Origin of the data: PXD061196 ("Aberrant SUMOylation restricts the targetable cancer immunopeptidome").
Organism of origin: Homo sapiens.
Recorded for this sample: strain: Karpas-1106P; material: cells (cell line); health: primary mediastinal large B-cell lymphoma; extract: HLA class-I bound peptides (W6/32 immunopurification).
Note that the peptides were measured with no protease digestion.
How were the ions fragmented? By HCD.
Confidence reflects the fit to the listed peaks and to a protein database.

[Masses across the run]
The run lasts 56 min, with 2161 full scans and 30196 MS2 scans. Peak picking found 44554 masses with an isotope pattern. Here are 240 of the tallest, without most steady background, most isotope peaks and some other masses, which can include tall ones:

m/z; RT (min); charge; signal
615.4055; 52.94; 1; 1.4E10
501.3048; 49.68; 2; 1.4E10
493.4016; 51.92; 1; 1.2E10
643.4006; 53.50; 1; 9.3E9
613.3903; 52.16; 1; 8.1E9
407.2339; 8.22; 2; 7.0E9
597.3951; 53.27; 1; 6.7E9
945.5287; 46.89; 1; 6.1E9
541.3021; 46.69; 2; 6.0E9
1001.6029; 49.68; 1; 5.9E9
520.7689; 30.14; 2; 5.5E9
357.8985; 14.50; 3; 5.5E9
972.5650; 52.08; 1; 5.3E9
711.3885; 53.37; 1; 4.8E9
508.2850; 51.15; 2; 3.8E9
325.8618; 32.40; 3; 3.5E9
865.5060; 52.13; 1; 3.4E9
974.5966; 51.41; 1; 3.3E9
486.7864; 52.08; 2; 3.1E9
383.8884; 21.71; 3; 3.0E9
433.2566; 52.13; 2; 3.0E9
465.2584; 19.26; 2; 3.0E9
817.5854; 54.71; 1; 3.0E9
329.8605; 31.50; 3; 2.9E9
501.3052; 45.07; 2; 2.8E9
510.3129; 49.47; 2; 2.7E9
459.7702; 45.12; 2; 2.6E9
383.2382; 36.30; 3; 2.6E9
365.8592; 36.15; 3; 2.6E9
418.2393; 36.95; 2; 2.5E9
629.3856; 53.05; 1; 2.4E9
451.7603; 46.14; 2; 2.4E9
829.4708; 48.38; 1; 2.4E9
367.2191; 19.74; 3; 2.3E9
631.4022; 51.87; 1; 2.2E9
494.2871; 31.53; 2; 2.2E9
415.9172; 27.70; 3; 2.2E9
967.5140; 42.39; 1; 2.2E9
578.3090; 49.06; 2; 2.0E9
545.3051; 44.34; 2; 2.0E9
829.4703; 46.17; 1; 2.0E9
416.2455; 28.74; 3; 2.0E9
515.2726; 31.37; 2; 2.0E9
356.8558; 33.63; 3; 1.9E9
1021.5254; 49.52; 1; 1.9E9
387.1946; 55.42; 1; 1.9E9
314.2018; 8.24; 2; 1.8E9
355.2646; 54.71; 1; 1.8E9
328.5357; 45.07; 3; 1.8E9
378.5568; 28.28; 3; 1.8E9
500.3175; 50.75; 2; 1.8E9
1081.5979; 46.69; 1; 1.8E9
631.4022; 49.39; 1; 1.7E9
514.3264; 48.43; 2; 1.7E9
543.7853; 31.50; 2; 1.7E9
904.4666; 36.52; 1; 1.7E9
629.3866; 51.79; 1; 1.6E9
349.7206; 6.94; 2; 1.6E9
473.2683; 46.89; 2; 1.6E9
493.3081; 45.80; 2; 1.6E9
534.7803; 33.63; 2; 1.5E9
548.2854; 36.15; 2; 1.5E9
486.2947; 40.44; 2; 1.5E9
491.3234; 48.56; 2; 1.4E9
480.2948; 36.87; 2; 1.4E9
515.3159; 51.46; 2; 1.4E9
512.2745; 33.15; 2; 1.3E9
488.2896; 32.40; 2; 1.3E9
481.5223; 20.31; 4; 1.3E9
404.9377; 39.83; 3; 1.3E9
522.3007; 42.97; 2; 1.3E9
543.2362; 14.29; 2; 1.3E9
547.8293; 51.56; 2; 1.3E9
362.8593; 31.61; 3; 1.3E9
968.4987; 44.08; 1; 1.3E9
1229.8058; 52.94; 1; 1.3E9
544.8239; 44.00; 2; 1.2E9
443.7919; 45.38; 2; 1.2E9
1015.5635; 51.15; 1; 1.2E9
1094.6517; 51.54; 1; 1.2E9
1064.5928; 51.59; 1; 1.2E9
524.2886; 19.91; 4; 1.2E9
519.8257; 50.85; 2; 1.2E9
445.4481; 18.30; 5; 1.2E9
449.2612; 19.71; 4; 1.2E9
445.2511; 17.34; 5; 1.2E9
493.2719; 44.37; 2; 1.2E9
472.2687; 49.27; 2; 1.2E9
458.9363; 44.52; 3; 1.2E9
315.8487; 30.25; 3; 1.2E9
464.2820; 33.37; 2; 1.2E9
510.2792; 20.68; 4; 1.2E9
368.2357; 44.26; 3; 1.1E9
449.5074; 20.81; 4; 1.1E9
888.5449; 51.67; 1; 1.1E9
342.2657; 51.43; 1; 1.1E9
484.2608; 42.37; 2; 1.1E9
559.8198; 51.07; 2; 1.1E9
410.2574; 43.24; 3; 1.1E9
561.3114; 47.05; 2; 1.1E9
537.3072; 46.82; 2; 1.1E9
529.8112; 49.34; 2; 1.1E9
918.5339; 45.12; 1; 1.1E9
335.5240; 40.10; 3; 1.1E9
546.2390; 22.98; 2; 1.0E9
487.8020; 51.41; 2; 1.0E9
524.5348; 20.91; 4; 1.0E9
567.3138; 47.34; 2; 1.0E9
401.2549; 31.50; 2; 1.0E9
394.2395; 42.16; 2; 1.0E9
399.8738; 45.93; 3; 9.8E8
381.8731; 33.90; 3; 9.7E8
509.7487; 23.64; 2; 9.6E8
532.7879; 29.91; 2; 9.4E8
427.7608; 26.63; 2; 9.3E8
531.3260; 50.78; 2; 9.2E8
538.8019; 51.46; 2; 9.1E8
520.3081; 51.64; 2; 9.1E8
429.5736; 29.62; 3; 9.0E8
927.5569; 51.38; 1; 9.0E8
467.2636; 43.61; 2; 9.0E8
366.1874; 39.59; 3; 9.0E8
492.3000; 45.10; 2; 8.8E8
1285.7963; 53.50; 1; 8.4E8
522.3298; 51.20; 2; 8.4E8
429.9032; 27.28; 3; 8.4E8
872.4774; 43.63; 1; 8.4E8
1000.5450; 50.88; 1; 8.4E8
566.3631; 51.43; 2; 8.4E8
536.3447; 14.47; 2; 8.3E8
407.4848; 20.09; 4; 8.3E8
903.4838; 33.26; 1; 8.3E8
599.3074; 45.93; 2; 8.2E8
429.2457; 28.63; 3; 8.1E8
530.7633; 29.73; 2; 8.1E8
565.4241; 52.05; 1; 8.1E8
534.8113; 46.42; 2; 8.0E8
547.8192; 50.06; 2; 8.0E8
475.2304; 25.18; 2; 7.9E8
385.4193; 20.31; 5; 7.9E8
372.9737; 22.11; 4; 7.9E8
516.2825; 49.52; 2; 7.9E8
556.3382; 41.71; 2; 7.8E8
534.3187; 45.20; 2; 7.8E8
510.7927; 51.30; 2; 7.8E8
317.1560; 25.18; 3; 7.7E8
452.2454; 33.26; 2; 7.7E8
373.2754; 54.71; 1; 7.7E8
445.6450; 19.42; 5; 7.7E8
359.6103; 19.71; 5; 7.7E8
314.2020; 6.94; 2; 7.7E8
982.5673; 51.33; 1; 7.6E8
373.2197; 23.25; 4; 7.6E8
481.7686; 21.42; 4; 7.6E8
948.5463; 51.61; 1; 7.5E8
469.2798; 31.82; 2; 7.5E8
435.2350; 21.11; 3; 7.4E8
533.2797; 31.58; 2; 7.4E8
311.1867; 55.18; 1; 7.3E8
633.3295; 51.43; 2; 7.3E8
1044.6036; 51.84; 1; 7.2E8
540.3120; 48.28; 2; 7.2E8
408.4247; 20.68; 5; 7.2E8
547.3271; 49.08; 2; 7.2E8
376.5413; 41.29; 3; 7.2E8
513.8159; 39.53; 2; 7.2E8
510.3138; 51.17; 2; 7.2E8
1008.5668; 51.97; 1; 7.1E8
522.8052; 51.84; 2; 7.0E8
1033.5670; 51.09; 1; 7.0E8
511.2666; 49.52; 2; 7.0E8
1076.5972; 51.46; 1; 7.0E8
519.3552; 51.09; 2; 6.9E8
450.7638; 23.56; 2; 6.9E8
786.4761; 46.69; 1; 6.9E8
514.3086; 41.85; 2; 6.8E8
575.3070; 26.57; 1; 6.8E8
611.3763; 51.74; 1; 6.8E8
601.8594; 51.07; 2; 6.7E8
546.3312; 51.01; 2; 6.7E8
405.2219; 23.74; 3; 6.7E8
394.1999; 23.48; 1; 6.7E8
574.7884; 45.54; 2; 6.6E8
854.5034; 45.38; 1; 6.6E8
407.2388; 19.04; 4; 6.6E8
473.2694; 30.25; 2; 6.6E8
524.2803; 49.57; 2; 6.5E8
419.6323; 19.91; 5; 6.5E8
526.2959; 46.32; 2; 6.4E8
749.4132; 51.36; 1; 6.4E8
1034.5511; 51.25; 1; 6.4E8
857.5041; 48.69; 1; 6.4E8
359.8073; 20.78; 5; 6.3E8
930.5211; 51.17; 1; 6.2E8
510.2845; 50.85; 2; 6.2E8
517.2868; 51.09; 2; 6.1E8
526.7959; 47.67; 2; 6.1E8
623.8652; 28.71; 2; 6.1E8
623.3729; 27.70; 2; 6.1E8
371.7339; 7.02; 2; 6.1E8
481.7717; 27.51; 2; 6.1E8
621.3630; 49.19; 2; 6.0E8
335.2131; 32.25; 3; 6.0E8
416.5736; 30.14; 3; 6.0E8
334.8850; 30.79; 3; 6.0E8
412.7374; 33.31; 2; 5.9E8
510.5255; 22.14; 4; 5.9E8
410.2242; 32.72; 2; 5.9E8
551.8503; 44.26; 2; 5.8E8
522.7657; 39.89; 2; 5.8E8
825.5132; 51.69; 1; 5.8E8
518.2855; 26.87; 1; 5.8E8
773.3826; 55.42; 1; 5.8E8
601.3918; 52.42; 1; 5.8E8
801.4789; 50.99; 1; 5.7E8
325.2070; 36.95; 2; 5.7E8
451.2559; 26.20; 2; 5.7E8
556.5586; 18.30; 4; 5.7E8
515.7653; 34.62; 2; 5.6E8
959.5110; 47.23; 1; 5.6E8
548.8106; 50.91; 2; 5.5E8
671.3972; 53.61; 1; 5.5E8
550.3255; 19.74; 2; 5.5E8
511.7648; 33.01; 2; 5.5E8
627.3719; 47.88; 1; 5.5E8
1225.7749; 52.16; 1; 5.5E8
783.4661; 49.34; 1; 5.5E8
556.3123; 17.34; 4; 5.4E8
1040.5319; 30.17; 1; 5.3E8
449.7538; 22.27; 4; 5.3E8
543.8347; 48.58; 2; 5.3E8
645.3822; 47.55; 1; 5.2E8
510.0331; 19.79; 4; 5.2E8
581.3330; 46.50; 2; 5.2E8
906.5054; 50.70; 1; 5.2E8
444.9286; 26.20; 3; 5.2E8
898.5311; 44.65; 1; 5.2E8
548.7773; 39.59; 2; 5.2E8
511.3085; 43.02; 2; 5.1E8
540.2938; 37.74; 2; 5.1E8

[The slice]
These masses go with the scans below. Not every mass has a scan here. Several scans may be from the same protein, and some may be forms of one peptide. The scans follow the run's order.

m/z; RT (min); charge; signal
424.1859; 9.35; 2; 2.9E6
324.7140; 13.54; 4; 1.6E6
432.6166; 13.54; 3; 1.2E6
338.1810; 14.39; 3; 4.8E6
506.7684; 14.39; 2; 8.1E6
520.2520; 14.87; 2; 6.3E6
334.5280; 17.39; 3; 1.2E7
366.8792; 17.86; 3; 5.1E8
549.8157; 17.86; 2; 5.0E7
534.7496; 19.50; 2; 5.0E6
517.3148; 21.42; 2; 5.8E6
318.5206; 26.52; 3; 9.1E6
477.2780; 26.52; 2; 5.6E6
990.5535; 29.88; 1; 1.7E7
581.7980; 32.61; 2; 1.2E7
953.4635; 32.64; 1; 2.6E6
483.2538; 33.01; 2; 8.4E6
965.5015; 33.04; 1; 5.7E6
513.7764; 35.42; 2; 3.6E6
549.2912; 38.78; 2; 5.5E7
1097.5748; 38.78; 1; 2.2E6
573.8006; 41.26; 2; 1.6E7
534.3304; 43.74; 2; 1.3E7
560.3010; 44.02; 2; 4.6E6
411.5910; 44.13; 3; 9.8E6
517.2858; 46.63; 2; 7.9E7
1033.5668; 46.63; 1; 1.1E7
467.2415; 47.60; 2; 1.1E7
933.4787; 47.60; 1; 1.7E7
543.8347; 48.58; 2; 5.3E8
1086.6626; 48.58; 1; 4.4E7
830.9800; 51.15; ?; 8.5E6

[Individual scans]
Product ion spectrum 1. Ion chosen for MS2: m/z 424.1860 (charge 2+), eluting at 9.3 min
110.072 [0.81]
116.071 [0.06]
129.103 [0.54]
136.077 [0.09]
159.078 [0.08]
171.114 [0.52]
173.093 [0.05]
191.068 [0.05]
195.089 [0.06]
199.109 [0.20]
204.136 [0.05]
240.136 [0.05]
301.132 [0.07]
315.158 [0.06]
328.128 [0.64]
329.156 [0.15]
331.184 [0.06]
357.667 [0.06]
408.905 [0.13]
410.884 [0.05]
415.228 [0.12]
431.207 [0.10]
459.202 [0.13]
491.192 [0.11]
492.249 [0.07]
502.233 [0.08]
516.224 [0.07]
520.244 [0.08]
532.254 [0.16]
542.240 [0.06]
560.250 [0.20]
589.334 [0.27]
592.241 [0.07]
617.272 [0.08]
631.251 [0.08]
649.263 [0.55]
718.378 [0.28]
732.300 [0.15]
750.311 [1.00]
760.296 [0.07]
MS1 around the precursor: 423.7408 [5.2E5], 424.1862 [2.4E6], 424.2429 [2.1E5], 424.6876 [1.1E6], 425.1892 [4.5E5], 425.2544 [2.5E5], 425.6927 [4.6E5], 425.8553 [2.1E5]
Peaks accounted for:
y7: 750.311
immonium H: 110.072
y3: 328.128
y6: 649.263
a2: 171.114
b2: 199.109
y7-H2O: 732.300
b6^2: 329.156
internal GTYH: 459.202
y4: 491.192
immonium Y: 136.077
b5: 520.244
internal TG: 159.078
b5-H2O: 502.233
y6-H2O: 631.251
y5: 592.241
internal YH: 301.132
a5: 492.249
b7^2: 357.667
internal HG: 195.089
y2: 191.068
Assignment: PTGTYHGD (confidence 0.99)

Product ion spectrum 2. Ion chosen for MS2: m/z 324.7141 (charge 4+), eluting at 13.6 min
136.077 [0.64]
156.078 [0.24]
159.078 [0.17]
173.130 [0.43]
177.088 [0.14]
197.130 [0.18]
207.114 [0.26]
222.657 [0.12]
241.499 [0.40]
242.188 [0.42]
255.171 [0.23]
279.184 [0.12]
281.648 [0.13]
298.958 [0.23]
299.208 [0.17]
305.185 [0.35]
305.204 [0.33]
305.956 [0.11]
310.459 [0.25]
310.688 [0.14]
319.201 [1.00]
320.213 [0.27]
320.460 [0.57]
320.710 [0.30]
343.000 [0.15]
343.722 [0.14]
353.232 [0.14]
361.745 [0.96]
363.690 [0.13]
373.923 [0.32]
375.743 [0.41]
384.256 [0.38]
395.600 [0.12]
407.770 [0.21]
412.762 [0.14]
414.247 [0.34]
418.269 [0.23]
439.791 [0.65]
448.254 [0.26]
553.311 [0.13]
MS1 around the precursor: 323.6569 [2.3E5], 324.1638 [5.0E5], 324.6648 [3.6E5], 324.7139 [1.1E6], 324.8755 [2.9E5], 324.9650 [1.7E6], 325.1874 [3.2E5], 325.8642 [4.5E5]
Peaks accounted for:
b5^2: 319.201
b7^2: 439.791
precursor-NH3^4: 320.460
b6^2: 375.743
y3: 305.185
b9^3: 373.923
precursor-NH3^4 isotope: 320.710
precursor-H2O^4: 320.213
y4: 418.269
b4^2: 255.171
y2-H2O: 159.078
y2: 177.088
b3: 353.232
b5-NH3^2: 310.688
Assignment: PRVRQIKIKTG (confidence 0.99)

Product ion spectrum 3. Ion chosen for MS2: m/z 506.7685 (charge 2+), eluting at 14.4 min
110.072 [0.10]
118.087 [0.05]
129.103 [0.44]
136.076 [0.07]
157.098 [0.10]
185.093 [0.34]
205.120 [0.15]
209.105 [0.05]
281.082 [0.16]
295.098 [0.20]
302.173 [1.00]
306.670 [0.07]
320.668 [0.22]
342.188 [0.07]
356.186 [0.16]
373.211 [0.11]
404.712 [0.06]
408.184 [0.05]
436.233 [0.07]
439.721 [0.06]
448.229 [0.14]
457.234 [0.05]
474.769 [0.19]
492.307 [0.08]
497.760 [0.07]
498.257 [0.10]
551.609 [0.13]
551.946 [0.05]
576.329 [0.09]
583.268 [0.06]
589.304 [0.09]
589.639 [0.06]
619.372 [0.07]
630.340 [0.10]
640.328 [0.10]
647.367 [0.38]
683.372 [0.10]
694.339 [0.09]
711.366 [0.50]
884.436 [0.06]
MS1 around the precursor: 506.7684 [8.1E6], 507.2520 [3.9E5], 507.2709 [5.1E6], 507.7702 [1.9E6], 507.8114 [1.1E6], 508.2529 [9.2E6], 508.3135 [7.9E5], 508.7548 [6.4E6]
Peaks accounted for:
y3: 302.173
b6: 711.366
b6-CH4SO: 647.367
internal PS: 185.093
b5^2: 320.668
precursor-CH4SO^2: 474.769
b6^2: 356.186
y2: 205.120
b8^2: 448.229
y4: 373.211
internal PS-CO: 157.098
precursor-NH3^2: 498.257
b5: 640.328
a6: 683.372
immonium H: 110.072
b5-CH4SO: 576.329
b6-NH3: 694.339
internal LNHA: 436.233
precursor-H2O^2: 497.760
b8-NH3^2: 439.721
y8: 884.436
b7^2: 404.712
y1: 118.087
internal HA: 209.105
Assignment: KM(ox)LNHAPSV (confidence 0.99)

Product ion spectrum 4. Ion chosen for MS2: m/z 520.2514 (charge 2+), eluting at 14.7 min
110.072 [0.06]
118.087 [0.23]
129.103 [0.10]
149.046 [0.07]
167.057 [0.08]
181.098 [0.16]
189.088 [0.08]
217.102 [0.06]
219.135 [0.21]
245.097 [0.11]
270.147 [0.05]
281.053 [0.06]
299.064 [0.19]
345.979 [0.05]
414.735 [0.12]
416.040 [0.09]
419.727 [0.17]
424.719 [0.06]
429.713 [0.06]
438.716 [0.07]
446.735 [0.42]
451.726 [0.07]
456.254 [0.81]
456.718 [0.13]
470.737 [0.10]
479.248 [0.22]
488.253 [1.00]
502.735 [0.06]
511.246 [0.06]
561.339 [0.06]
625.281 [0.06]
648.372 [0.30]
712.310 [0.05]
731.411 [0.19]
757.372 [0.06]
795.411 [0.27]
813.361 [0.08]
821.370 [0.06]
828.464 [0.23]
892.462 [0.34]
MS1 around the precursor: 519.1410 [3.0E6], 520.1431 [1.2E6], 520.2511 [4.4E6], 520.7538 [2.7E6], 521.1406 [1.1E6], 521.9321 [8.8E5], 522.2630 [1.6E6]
Peaks accounted for: none made
Assignment: none found

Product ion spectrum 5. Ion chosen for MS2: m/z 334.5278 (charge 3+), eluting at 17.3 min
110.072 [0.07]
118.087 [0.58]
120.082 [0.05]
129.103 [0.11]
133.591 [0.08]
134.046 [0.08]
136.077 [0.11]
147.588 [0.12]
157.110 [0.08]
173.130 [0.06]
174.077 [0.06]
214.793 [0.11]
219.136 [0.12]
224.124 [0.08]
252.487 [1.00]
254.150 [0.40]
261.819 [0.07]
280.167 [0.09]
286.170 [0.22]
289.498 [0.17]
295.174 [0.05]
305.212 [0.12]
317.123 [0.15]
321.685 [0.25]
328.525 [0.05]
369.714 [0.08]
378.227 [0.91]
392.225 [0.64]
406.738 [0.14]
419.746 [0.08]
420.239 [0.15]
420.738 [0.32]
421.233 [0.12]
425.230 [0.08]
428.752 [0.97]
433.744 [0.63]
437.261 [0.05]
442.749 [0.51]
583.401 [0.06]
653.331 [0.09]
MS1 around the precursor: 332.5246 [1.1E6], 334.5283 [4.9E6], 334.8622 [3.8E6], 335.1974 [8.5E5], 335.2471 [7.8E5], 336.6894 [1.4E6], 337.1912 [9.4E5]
Peaks accounted for:
b6^2: 392.225
b7-H2O^2: 433.744
y1: 118.087
b7^2: 442.749
b4^2: 254.150
y2: 219.136
b2^2: 147.588
immonium Y: 136.077
b5-NH3: 653.331
immonium H: 110.072
precursor-H2O^3: 328.525
Assignment: RHGRYLTV (confidence 0.85)

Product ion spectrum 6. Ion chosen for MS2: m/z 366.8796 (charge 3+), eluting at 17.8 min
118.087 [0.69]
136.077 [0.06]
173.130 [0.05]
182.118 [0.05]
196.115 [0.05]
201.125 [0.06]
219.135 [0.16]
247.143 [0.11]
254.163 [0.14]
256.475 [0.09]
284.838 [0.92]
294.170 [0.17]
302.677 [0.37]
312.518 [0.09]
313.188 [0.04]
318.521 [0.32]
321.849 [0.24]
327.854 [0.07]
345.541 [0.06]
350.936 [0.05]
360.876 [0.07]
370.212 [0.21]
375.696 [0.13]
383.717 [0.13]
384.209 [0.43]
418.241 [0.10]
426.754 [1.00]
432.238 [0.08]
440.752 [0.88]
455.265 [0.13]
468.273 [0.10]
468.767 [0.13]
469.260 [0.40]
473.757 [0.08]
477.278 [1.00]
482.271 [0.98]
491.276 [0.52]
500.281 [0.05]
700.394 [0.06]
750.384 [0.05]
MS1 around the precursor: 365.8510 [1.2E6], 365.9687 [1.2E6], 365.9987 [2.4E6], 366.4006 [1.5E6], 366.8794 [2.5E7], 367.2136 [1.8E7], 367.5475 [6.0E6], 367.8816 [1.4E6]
Against scan 5, this peptide measures about 97.06 Da heavier. The peaks in common include scan 5's y1 and y2. Moved by the same mass, divided by the ion's charge: that scan's b2^2 to 196.115 (b3^2 here), b4^2 to 302.677 (b5^2 here), b6^2 to 440.752 (b7^2 here), b7^2 to 491.276 (b8^2 here).
Peaks accounted for:
y4-H2O: 477.278
b8-H2O^2: 482.271
b7^2: 440.752
y1: 118.087
b8^2: 491.276
b6^2: 384.209
b5^2: 302.677
internal RH: 294.170
y2: 219.135
b2: 254.163
b6-NH3^2: 375.696
b7-NH3^2: 432.238
precursor-H2O^3: 360.876
immonium Y: 136.077
y2-H2O: 201.125
b3^2: 196.115
b6-NH3: 750.384
Assignment: PRHGRYLTV (confidence 0.99)

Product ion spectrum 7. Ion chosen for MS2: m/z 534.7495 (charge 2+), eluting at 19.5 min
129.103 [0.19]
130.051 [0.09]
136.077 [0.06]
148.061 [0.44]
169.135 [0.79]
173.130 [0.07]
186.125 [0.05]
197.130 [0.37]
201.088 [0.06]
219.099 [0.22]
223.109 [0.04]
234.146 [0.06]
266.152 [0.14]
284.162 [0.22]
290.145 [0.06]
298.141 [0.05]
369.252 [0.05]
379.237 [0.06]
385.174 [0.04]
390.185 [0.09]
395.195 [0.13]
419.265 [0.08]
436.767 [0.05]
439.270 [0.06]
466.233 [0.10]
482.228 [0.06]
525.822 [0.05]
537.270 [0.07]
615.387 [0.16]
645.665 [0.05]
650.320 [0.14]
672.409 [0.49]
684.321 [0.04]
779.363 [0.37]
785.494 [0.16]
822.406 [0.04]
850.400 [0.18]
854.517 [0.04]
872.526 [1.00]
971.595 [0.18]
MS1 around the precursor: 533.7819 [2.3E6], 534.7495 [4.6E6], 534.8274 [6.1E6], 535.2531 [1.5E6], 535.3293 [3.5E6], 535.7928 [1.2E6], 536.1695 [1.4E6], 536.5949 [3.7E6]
Peaks accounted for:
y1: 148.061
b8: 779.363
y2: 219.099
b9: 850.400
b7: 650.320
internal APP: 266.152
internal PEAP: 395.195
internal PPAEA: 466.233
y1-H2O: 130.051
internal PPAEAA: 537.270
y2-H2O: 201.088
b5: 482.228
internal PEA: 298.141
y7: 684.321
b4: 385.174
a9: 822.406
Assignment: SPEAPPAEAAE (confidence 0.98)

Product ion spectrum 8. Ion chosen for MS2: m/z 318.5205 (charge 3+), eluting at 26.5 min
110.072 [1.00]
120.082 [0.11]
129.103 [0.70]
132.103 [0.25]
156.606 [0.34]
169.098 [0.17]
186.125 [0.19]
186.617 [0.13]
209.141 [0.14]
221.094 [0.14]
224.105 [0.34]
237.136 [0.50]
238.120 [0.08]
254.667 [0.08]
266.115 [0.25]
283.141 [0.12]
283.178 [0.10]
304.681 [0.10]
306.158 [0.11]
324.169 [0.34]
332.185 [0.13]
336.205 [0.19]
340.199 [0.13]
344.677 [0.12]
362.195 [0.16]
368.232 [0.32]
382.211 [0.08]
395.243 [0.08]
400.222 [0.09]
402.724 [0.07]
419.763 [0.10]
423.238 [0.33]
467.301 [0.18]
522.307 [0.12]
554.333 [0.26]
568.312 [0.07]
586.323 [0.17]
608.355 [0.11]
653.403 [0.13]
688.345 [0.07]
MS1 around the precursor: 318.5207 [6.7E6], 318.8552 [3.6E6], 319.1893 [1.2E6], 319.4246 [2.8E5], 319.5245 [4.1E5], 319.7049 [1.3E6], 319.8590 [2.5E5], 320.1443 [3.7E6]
Peaks accounted for:
immonium H: 110.072
internal SVH: 324.169
internal VSVH: 423.238
y3: 368.232
y5: 554.333
y1: 132.103
internal VHV: 336.205
y4: 467.301
b6: 586.323
b7^2: 362.195
y6: 653.403
b3-H2O: 283.141
internal SVH-H2O: 306.158
y8^2: 419.763
b4: 400.222
b4-H2O: 382.211
b8-H2O^2: 402.724
b6-H2O: 568.312
Assignment: DGKVSVHVI (confidence 0.99)

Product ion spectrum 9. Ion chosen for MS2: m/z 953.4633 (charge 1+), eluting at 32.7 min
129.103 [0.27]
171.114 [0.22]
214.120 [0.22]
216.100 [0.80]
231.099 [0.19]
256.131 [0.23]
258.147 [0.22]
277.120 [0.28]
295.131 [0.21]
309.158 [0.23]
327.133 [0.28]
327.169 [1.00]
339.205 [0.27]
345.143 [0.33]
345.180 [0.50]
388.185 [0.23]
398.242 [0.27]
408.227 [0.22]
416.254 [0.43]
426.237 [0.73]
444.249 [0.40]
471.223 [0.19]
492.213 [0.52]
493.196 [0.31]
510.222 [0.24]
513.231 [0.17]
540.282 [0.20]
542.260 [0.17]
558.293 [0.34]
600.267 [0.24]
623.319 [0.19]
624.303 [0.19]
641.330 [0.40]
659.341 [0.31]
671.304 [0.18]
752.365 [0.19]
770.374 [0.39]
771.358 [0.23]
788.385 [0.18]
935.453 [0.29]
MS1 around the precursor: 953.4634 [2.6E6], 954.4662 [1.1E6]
Peaks accounted for:
b4-H2O: 327.169
internal NT: 216.100
b5-H2O: 426.237
y4-H2O: 492.213
b4: 345.180
a5: 416.254
b7-H2O: 641.330
b5: 444.249
b8-H2O: 770.374
b6: 558.293
internal NTE: 345.143
b7: 659.341
y4-NH3: 493.196
precursor-H2O: 935.453
y2-H2O: 277.120
internal NTE-H2O: 327.133
y4: 510.222
internal SSVN: 388.185
b8-NH3: 771.358
b2: 171.114
b3: 258.147
internal VN: 214.120
y2: 295.131
b6-H2O: 540.282
internal TE: 231.099
b8: 788.385
Assignment: VASSVNTEF (confidence 0.99)

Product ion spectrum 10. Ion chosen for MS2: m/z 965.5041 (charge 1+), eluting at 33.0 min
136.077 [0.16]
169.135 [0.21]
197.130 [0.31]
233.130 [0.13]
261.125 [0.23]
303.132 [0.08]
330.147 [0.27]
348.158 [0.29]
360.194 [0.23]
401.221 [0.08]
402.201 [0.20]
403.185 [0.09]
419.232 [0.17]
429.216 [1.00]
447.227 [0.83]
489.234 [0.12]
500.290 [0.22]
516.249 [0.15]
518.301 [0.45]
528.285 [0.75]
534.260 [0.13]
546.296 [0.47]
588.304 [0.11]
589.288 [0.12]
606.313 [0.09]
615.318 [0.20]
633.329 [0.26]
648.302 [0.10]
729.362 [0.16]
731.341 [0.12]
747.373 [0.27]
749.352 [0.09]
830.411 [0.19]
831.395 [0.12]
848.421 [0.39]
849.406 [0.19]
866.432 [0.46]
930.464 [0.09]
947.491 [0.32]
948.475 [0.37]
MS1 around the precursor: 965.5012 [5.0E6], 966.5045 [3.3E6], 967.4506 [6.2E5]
Peaks accounted for:
b4-H2O: 429.216
b4: 447.227
b5-H2O: 528.285
b5: 546.296
y8: 866.432
a5: 518.301
b8: 848.421
precursor-NH3: 948.475
precursor-H2O: 947.491
b2: 197.130
internal PYS: 348.158
b7: 747.373
internal PYS-H2O: 330.147
b6: 633.329
b3: 360.194
internal PY: 261.125
a2: 169.135
y4-H2O: 402.201
b6-H2O: 615.318
y8-NH3: 849.406
b8-H2O: 830.411
a4: 419.232
immonium Y: 136.077
b7-H2O: 729.362
internal PYSVS: 534.260
internal PY-CO: 233.130
b8-NH3: 831.395
y6-NH3: 589.288
y6-H2O: 588.304
internal PYSVSN: 648.302
y6: 606.313
y4-NH3: 403.185
internal SNT: 303.132
Assignment: VPYSVSNTV (confidence 0.99)

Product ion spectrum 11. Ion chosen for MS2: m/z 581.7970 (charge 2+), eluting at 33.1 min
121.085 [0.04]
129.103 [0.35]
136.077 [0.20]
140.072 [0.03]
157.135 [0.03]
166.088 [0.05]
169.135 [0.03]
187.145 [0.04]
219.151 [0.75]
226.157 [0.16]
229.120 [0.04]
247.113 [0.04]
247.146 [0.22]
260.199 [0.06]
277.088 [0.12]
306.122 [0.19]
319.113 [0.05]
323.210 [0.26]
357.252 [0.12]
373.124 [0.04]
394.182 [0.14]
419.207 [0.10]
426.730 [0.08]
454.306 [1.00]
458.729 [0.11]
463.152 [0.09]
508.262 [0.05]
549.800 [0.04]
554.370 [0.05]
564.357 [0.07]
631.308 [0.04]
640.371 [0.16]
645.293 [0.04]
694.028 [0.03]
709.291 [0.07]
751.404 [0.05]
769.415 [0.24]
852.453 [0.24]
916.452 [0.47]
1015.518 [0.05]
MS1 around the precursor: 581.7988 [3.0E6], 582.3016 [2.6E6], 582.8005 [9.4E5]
Peaks accounted for:
y4: 454.306
a2: 219.151
y8: 916.452
internal PPK: 323.210
y7: 769.415
y8-CH4SO: 852.453
b2: 247.146
internal PK: 226.157
y6: 640.371
b3: 394.182
y3: 357.252
internal M(ox)E: 277.088
y8^2: 458.729
internal M(ox)EGE: 463.152
y8-CH4SO^2: 426.730
b6: 709.291
y2: 260.199
y9: 1015.518
y7-H2O: 751.404
y9^2: 508.262
b6-CH4SO: 645.293
precursor-CH4SO^2: 549.800
internal VM(ox): 247.113
Assignment: FVM(ox)EGEPPKL (confidence 0.99)

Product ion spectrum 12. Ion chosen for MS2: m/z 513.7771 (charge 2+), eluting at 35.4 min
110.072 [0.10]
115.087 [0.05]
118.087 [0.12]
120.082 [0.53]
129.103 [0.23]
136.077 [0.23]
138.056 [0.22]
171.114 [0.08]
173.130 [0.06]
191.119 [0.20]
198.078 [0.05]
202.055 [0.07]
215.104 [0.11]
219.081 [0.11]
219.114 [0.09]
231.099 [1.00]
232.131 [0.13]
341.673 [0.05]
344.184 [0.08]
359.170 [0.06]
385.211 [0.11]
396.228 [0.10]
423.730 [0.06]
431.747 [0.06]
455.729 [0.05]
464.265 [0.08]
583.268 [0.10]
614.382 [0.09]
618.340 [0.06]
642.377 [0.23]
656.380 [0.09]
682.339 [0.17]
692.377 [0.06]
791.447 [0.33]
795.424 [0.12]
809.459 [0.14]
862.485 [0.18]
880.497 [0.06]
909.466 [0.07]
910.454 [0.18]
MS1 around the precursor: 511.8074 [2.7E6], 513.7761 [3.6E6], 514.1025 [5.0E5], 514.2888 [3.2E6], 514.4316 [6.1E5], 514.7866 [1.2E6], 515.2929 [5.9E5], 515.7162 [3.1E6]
Peaks accounted for:
y7-NH3: 791.447
b6: 682.339
y2: 232.131
b7: 795.424
y1: 118.087
b2: 219.081
y2-NH3: 215.104
immonium H: 110.072
b5: 583.268
y7-NH3^2: 396.228
internal LNHV: 464.265
b8: 909.466
b6-CH4SO: 618.340
b6^2: 341.673
Assignment: AM(ox)LNHVLNV (confidence 0.99)

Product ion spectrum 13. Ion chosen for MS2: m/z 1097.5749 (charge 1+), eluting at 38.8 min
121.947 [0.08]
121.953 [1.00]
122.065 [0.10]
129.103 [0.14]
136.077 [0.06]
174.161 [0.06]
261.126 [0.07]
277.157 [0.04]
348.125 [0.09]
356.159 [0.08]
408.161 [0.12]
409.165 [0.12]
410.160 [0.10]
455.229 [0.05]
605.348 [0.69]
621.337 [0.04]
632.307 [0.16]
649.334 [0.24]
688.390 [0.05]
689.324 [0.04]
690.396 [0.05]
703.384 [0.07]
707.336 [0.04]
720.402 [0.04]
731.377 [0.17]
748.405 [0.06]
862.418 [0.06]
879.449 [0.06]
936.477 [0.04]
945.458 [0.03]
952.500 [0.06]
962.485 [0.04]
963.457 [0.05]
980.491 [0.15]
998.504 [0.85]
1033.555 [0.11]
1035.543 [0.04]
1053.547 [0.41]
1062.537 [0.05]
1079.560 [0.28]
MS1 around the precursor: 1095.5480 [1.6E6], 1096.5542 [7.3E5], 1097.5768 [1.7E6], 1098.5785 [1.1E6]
Peaks accounted for:
y5: 605.348
precursor-H2O: 1079.560
b5: 649.334
b6-NH3: 731.377
b5-NH3: 632.307
b8: 980.491
immonium Y: 136.077
b7-NH3: 862.418
b7: 879.449
b6: 748.405
a8: 952.500
a5: 621.337
b8-H2O: 962.485
b2: 277.157
Assignment: YLTDRVMTV (confidence 0.99)

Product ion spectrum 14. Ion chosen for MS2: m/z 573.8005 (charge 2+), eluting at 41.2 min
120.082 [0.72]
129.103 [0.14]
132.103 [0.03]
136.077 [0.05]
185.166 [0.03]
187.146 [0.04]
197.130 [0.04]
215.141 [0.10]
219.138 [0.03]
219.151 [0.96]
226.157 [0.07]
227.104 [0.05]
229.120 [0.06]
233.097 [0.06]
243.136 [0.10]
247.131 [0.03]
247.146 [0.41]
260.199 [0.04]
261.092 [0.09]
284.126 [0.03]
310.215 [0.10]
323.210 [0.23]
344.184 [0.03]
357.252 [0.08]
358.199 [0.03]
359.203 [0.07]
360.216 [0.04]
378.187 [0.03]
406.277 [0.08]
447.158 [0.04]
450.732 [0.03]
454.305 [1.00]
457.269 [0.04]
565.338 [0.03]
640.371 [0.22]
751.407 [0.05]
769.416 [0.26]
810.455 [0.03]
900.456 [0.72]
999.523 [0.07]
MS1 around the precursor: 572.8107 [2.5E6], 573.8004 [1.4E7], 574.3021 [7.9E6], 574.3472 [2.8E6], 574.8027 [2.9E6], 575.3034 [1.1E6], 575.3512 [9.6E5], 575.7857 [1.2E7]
Relative to scan 11, this peptide measures about 15.99 Da lighter. The peaks in common include that scan's b2, y2, y3, y4, y6 and y7. Moved by the same mass, divided by the ion's charge: scan 11's b3 to 378.187, y8 to 900.456, y8^2 to 450.732, y9 to 999.523.
Peaks accounted for:
y4: 454.305
a2: 219.151
y8: 900.456
immonium F: 120.082
b2: 247.146
y7: 769.416
internal PPK: 323.210
y6: 640.371
internal ME: 261.092
y3: 357.252
internal PK: 226.157
y9: 999.523
internal ME-CO: 233.097
y7-H2O: 751.407
internal EP: 227.104
y2: 260.199
internal MEGE: 447.158
internal GEP: 284.126
y1: 132.103
b3: 378.187
y8^2: 450.732
y5-H2O: 565.338
Assignment: FVMEGEPPKL (confidence 0.99)

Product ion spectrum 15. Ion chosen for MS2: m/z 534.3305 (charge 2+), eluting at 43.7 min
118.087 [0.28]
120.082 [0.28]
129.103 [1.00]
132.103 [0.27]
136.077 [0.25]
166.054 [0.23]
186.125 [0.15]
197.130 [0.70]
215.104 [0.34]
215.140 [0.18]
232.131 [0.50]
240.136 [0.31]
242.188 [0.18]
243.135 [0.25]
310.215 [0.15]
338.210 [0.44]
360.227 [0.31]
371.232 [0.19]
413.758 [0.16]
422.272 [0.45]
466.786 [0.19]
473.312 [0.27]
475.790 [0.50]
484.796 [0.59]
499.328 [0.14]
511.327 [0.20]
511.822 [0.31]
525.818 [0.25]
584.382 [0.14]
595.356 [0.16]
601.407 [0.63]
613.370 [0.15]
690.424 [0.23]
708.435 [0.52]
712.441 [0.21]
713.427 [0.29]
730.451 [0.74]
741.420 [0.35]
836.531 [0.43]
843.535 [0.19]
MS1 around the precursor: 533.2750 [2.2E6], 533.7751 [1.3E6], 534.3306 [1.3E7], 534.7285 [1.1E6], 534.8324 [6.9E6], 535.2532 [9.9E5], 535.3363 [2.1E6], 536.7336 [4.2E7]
Peaks accounted for:
y6: 730.451
a2: 197.130
y5: 601.407
b6: 708.435
b8^2: 475.790
y2: 232.131
y7^2: 422.272
b3: 338.210
b7: 836.531
y2-NH3: 215.104
y3: 360.227
y6-NH3: 713.427
y1: 118.087
y4: 473.312
precursor-NH3^2: 525.818
internal IE: 243.135
b6-H2O: 690.424
y6-H2O: 712.441
y7: 843.535
internal IEK: 371.232
b8-H2O^2: 466.786
internal IE-CO: 215.140
internal KL: 242.188
y7-NH3^2: 413.758
a3: 310.215
internal EKLK: 499.328
y5-NH3: 584.382
Assignment: (pyro)-QIIEKLKNV (confidence 0.99)

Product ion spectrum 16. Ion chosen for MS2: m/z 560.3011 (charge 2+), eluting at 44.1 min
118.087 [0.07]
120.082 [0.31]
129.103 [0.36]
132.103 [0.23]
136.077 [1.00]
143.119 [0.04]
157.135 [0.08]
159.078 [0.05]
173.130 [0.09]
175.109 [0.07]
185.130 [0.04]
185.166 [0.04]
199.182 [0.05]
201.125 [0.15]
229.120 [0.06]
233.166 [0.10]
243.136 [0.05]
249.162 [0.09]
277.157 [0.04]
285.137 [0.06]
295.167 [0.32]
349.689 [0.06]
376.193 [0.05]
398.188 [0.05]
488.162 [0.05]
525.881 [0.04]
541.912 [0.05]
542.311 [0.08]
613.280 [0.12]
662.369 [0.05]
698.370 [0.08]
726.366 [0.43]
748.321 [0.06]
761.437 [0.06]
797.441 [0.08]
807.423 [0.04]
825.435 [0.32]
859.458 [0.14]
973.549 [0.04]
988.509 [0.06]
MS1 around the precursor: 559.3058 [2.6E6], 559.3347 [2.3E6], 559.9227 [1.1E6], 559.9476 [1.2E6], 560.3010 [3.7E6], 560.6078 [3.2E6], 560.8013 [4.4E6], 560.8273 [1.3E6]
Peaks accounted for:
immonium Y: 136.077
b6: 726.366
b7: 825.435
y2: 295.167
y1: 132.103
b5: 613.280
a6: 698.370
a7: 797.441
b7-CH4SO: 761.437
b3: 398.188
b6-CH4SO: 662.369
b7-H2O: 807.423
y2-H2O: 277.157
Assignment: M(ox)LHTNLVYL (confidence 0.99)

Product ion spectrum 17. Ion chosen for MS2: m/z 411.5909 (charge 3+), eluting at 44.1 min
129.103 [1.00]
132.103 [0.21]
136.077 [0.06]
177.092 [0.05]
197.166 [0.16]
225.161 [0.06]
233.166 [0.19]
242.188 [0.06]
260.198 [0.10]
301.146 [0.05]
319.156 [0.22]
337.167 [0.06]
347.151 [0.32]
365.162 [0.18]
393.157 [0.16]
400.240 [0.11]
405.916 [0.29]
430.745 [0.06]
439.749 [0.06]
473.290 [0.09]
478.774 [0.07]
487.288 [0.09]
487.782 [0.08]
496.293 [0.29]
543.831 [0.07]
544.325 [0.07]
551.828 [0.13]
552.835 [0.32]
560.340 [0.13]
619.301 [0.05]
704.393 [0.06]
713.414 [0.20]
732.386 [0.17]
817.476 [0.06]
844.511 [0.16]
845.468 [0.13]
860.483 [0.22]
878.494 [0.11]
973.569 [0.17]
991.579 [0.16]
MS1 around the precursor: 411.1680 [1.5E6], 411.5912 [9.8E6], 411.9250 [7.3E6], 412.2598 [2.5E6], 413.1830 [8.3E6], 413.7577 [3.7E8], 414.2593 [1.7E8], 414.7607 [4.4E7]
Peaks accounted for:
y8^2: 552.835
y7^2: 496.293
precursor-NH3^3: 405.916
b6: 860.483
y1: 132.103
b7: 973.569
y7: 991.579
y6: 844.511
y2: 260.198
b7^2: 487.288
y7-NH3^2: 487.782
y8-NH3^2: 544.325
y8-H2O^2: 543.831
b7-NH3^2: 478.774
b2: 242.188
b6^2: 430.745
b2-NH3: 225.161
internal FWRE: 619.301
Assignment: KLFWRELKL (confidence 0.99)

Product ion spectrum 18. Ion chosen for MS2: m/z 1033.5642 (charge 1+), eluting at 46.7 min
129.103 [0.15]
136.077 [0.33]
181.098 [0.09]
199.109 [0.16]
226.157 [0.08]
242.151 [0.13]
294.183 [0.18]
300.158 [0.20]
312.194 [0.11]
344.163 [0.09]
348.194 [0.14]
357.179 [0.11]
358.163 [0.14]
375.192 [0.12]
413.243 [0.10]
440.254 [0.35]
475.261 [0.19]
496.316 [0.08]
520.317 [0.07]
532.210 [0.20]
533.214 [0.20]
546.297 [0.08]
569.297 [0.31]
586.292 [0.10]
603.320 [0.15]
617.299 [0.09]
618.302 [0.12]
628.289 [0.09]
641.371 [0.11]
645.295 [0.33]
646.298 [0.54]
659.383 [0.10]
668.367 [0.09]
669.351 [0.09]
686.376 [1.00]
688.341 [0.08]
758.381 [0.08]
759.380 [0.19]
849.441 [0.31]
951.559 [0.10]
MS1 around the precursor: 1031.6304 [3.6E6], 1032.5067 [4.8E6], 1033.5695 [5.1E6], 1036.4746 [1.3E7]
Peaks accounted for:
y6: 686.376
internal PTLQ: 440.254
immonium Y: 136.077
internal PTLQE: 569.297
y7: 849.441
internal LYPT: 475.261
internal PTL-H2O: 294.183
b3: 348.194
y3: 375.192
y3-H2O: 357.179
b6-H2O: 641.371
internal PTL: 312.194
b6: 659.383
y6-H2O: 668.367
y6-NH3: 669.351
b5: 546.297
Assignment: ALYPTLQEV (confidence 0.99)

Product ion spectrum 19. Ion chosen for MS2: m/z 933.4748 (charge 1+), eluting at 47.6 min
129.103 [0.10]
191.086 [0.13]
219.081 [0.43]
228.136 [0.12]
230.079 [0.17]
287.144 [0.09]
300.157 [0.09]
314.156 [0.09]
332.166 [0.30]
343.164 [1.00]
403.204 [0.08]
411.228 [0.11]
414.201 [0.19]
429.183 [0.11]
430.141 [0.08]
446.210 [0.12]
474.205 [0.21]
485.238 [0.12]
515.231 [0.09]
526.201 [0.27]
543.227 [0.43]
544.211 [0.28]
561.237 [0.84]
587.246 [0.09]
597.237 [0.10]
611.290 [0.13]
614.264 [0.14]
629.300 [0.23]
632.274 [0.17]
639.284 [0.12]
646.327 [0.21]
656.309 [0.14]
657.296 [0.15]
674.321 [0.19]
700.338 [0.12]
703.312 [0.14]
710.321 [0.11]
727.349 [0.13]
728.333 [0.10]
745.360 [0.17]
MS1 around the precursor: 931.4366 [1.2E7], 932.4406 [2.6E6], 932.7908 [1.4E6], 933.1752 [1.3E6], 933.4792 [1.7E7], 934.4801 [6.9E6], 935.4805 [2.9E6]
Peaks accounted for:
internal LND: 343.164
b5: 561.237
b5-H2O: 543.227
b2: 219.081
b3: 332.166
b5-NH3: 544.211
a6: 646.327
internal MLND: 474.205
b6: 674.321
internal NDIA: 414.201
b7: 745.360
internal ND: 230.079
b6-NH3: 657.296
b6-H2O: 656.309
b7-H2O: 727.349
a2: 191.086
b4: 446.210
internal LN: 228.136
b4-NH3: 429.183
b7-NH3: 728.333
internal DIA: 300.157
Assignment: SMLNDIAAV (confidence 0.99)

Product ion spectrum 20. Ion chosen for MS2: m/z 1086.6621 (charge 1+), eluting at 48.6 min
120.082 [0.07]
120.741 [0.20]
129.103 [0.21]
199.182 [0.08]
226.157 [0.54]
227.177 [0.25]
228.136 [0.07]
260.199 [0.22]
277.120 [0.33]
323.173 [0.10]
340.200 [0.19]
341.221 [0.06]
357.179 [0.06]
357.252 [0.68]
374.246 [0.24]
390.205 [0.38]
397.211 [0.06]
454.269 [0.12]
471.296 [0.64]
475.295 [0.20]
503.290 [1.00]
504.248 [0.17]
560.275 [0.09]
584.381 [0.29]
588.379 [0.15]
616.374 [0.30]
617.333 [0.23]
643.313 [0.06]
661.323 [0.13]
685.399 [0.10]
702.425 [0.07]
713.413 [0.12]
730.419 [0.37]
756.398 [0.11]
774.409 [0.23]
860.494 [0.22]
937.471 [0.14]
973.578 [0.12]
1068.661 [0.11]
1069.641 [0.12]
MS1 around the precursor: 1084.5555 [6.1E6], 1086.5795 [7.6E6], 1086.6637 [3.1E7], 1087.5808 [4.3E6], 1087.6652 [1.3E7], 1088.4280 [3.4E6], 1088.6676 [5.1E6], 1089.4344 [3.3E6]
Peaks accounted for:
b4: 503.290
y3: 357.252
y4: 471.296
internal PK: 226.157
internal LFE: 390.205
b6: 730.419
internal FE: 277.120
b5: 616.374
y5: 584.381
b2: 227.177
b3: 374.246
y7: 860.494
y2: 260.199
a4: 475.295
internal NPK: 340.200
internal FEIN: 504.248
a5: 588.379
y8: 973.578
precursor-NH3: 1069.641
y4-NH3: 454.269
precursor-H2O: 1068.661
a2: 199.182
immonium F: 120.082
internal IN: 228.136
a6: 702.425
internal EIN: 357.179
Assignment: ILFEINPKL (confidence 0.99)

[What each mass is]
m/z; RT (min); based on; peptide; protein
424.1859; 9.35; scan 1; PTGTYHGD; TUBB4A (or a close relative)
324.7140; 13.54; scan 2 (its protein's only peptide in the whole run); PRVRQIKIKTG; TBCA (rests on one peptide)
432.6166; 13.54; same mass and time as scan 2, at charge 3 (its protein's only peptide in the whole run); PRVRQIKIKTG; TBCA (rests on one peptide)
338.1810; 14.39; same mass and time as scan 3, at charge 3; KM(ox)LNHAPSV; HDAC3
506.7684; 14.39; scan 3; KM(ox)LNHAPSV; HDAC3
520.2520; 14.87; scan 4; unknown; -
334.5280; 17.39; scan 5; RHGRYLTV; TUBB4A (or a close relative)
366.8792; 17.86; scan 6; PRHGRYLTV; TUBB4A (or a close relative)
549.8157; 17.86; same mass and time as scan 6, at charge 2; PRHGRYLTV; TUBB4A (or a close relative)
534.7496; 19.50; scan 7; SPEAPPAEAAE; MARCKS
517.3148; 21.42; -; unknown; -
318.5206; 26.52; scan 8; DGKVSVHVI; FASN
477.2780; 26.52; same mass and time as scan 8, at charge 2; DGKVSVHVI; FASN
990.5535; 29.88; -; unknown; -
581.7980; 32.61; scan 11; FVM(ox)EGEPPKL; GEN1
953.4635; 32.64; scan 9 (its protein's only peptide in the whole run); VASSVNTEF; TMEM129 (rests on one peptide)
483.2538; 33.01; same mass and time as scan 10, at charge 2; VPYSVSNTV; GEN1
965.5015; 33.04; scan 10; VPYSVSNTV; GEN1
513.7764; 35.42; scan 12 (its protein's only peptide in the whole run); AM(ox)LNHVLNV; SACM1L (rests on one peptide)
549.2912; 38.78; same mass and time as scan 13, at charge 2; YLTDRVMTV; HDAC3
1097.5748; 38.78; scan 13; YLTDRVMTV; HDAC3
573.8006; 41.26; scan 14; FVMEGEPPKL; GEN1
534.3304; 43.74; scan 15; (pyro)-QIIEKLKNV; ABCA13
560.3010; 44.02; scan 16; M(ox)LHTNLVYL; SS18
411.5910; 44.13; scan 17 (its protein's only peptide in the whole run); KLFWRELKL; FHOD1 (rests on one peptide)
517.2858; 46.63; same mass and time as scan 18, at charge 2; ALYPTLQEV; ABCA13
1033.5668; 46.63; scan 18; ALYPTLQEV; ABCA13
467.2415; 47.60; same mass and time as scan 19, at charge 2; SMLNDIAAV; FASN
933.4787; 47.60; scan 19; SMLNDIAAV; FASN
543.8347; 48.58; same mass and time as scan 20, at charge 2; ILFEINPKL; ABCA13
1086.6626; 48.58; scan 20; ILFEINPKL; ABCA13
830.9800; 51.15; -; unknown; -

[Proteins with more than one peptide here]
- Scans 1, 5 and 6: 3 peptides of Tubulin beta-4A chain (TUBB4A, P04350). These scans cover residues 32-39 and 305-313 of its 444 residues. Each could also come from a close relative.
- Scans 3 and 13: 2 peptides of Histone deacetylase 3 (HDAC3, O15379). These scans cover residues 182-190 and 367-375 of its 428 residues.
- Scans 8 and 19: 2 peptides of Fatty acid synthase (FASN, P49327). These scans cover residues 452-460 and 2469-2477 of its 2511 residues.
- Scans 10, 11 and 14: 2 peptides of Flap endonuclease GEN homolog 1 (GEN1, Q17RS7). These scans cover residues 72-81 and 754-762 of its 908 residues.
- Scans 15, 18 and 20: 3 peptides of ATP-binding cassette sub-family A member 13 (ABCA13, Q86UQ4). These scans cover residues 826-834, 1954-1962 and 2440-2448 of its 5058 residues.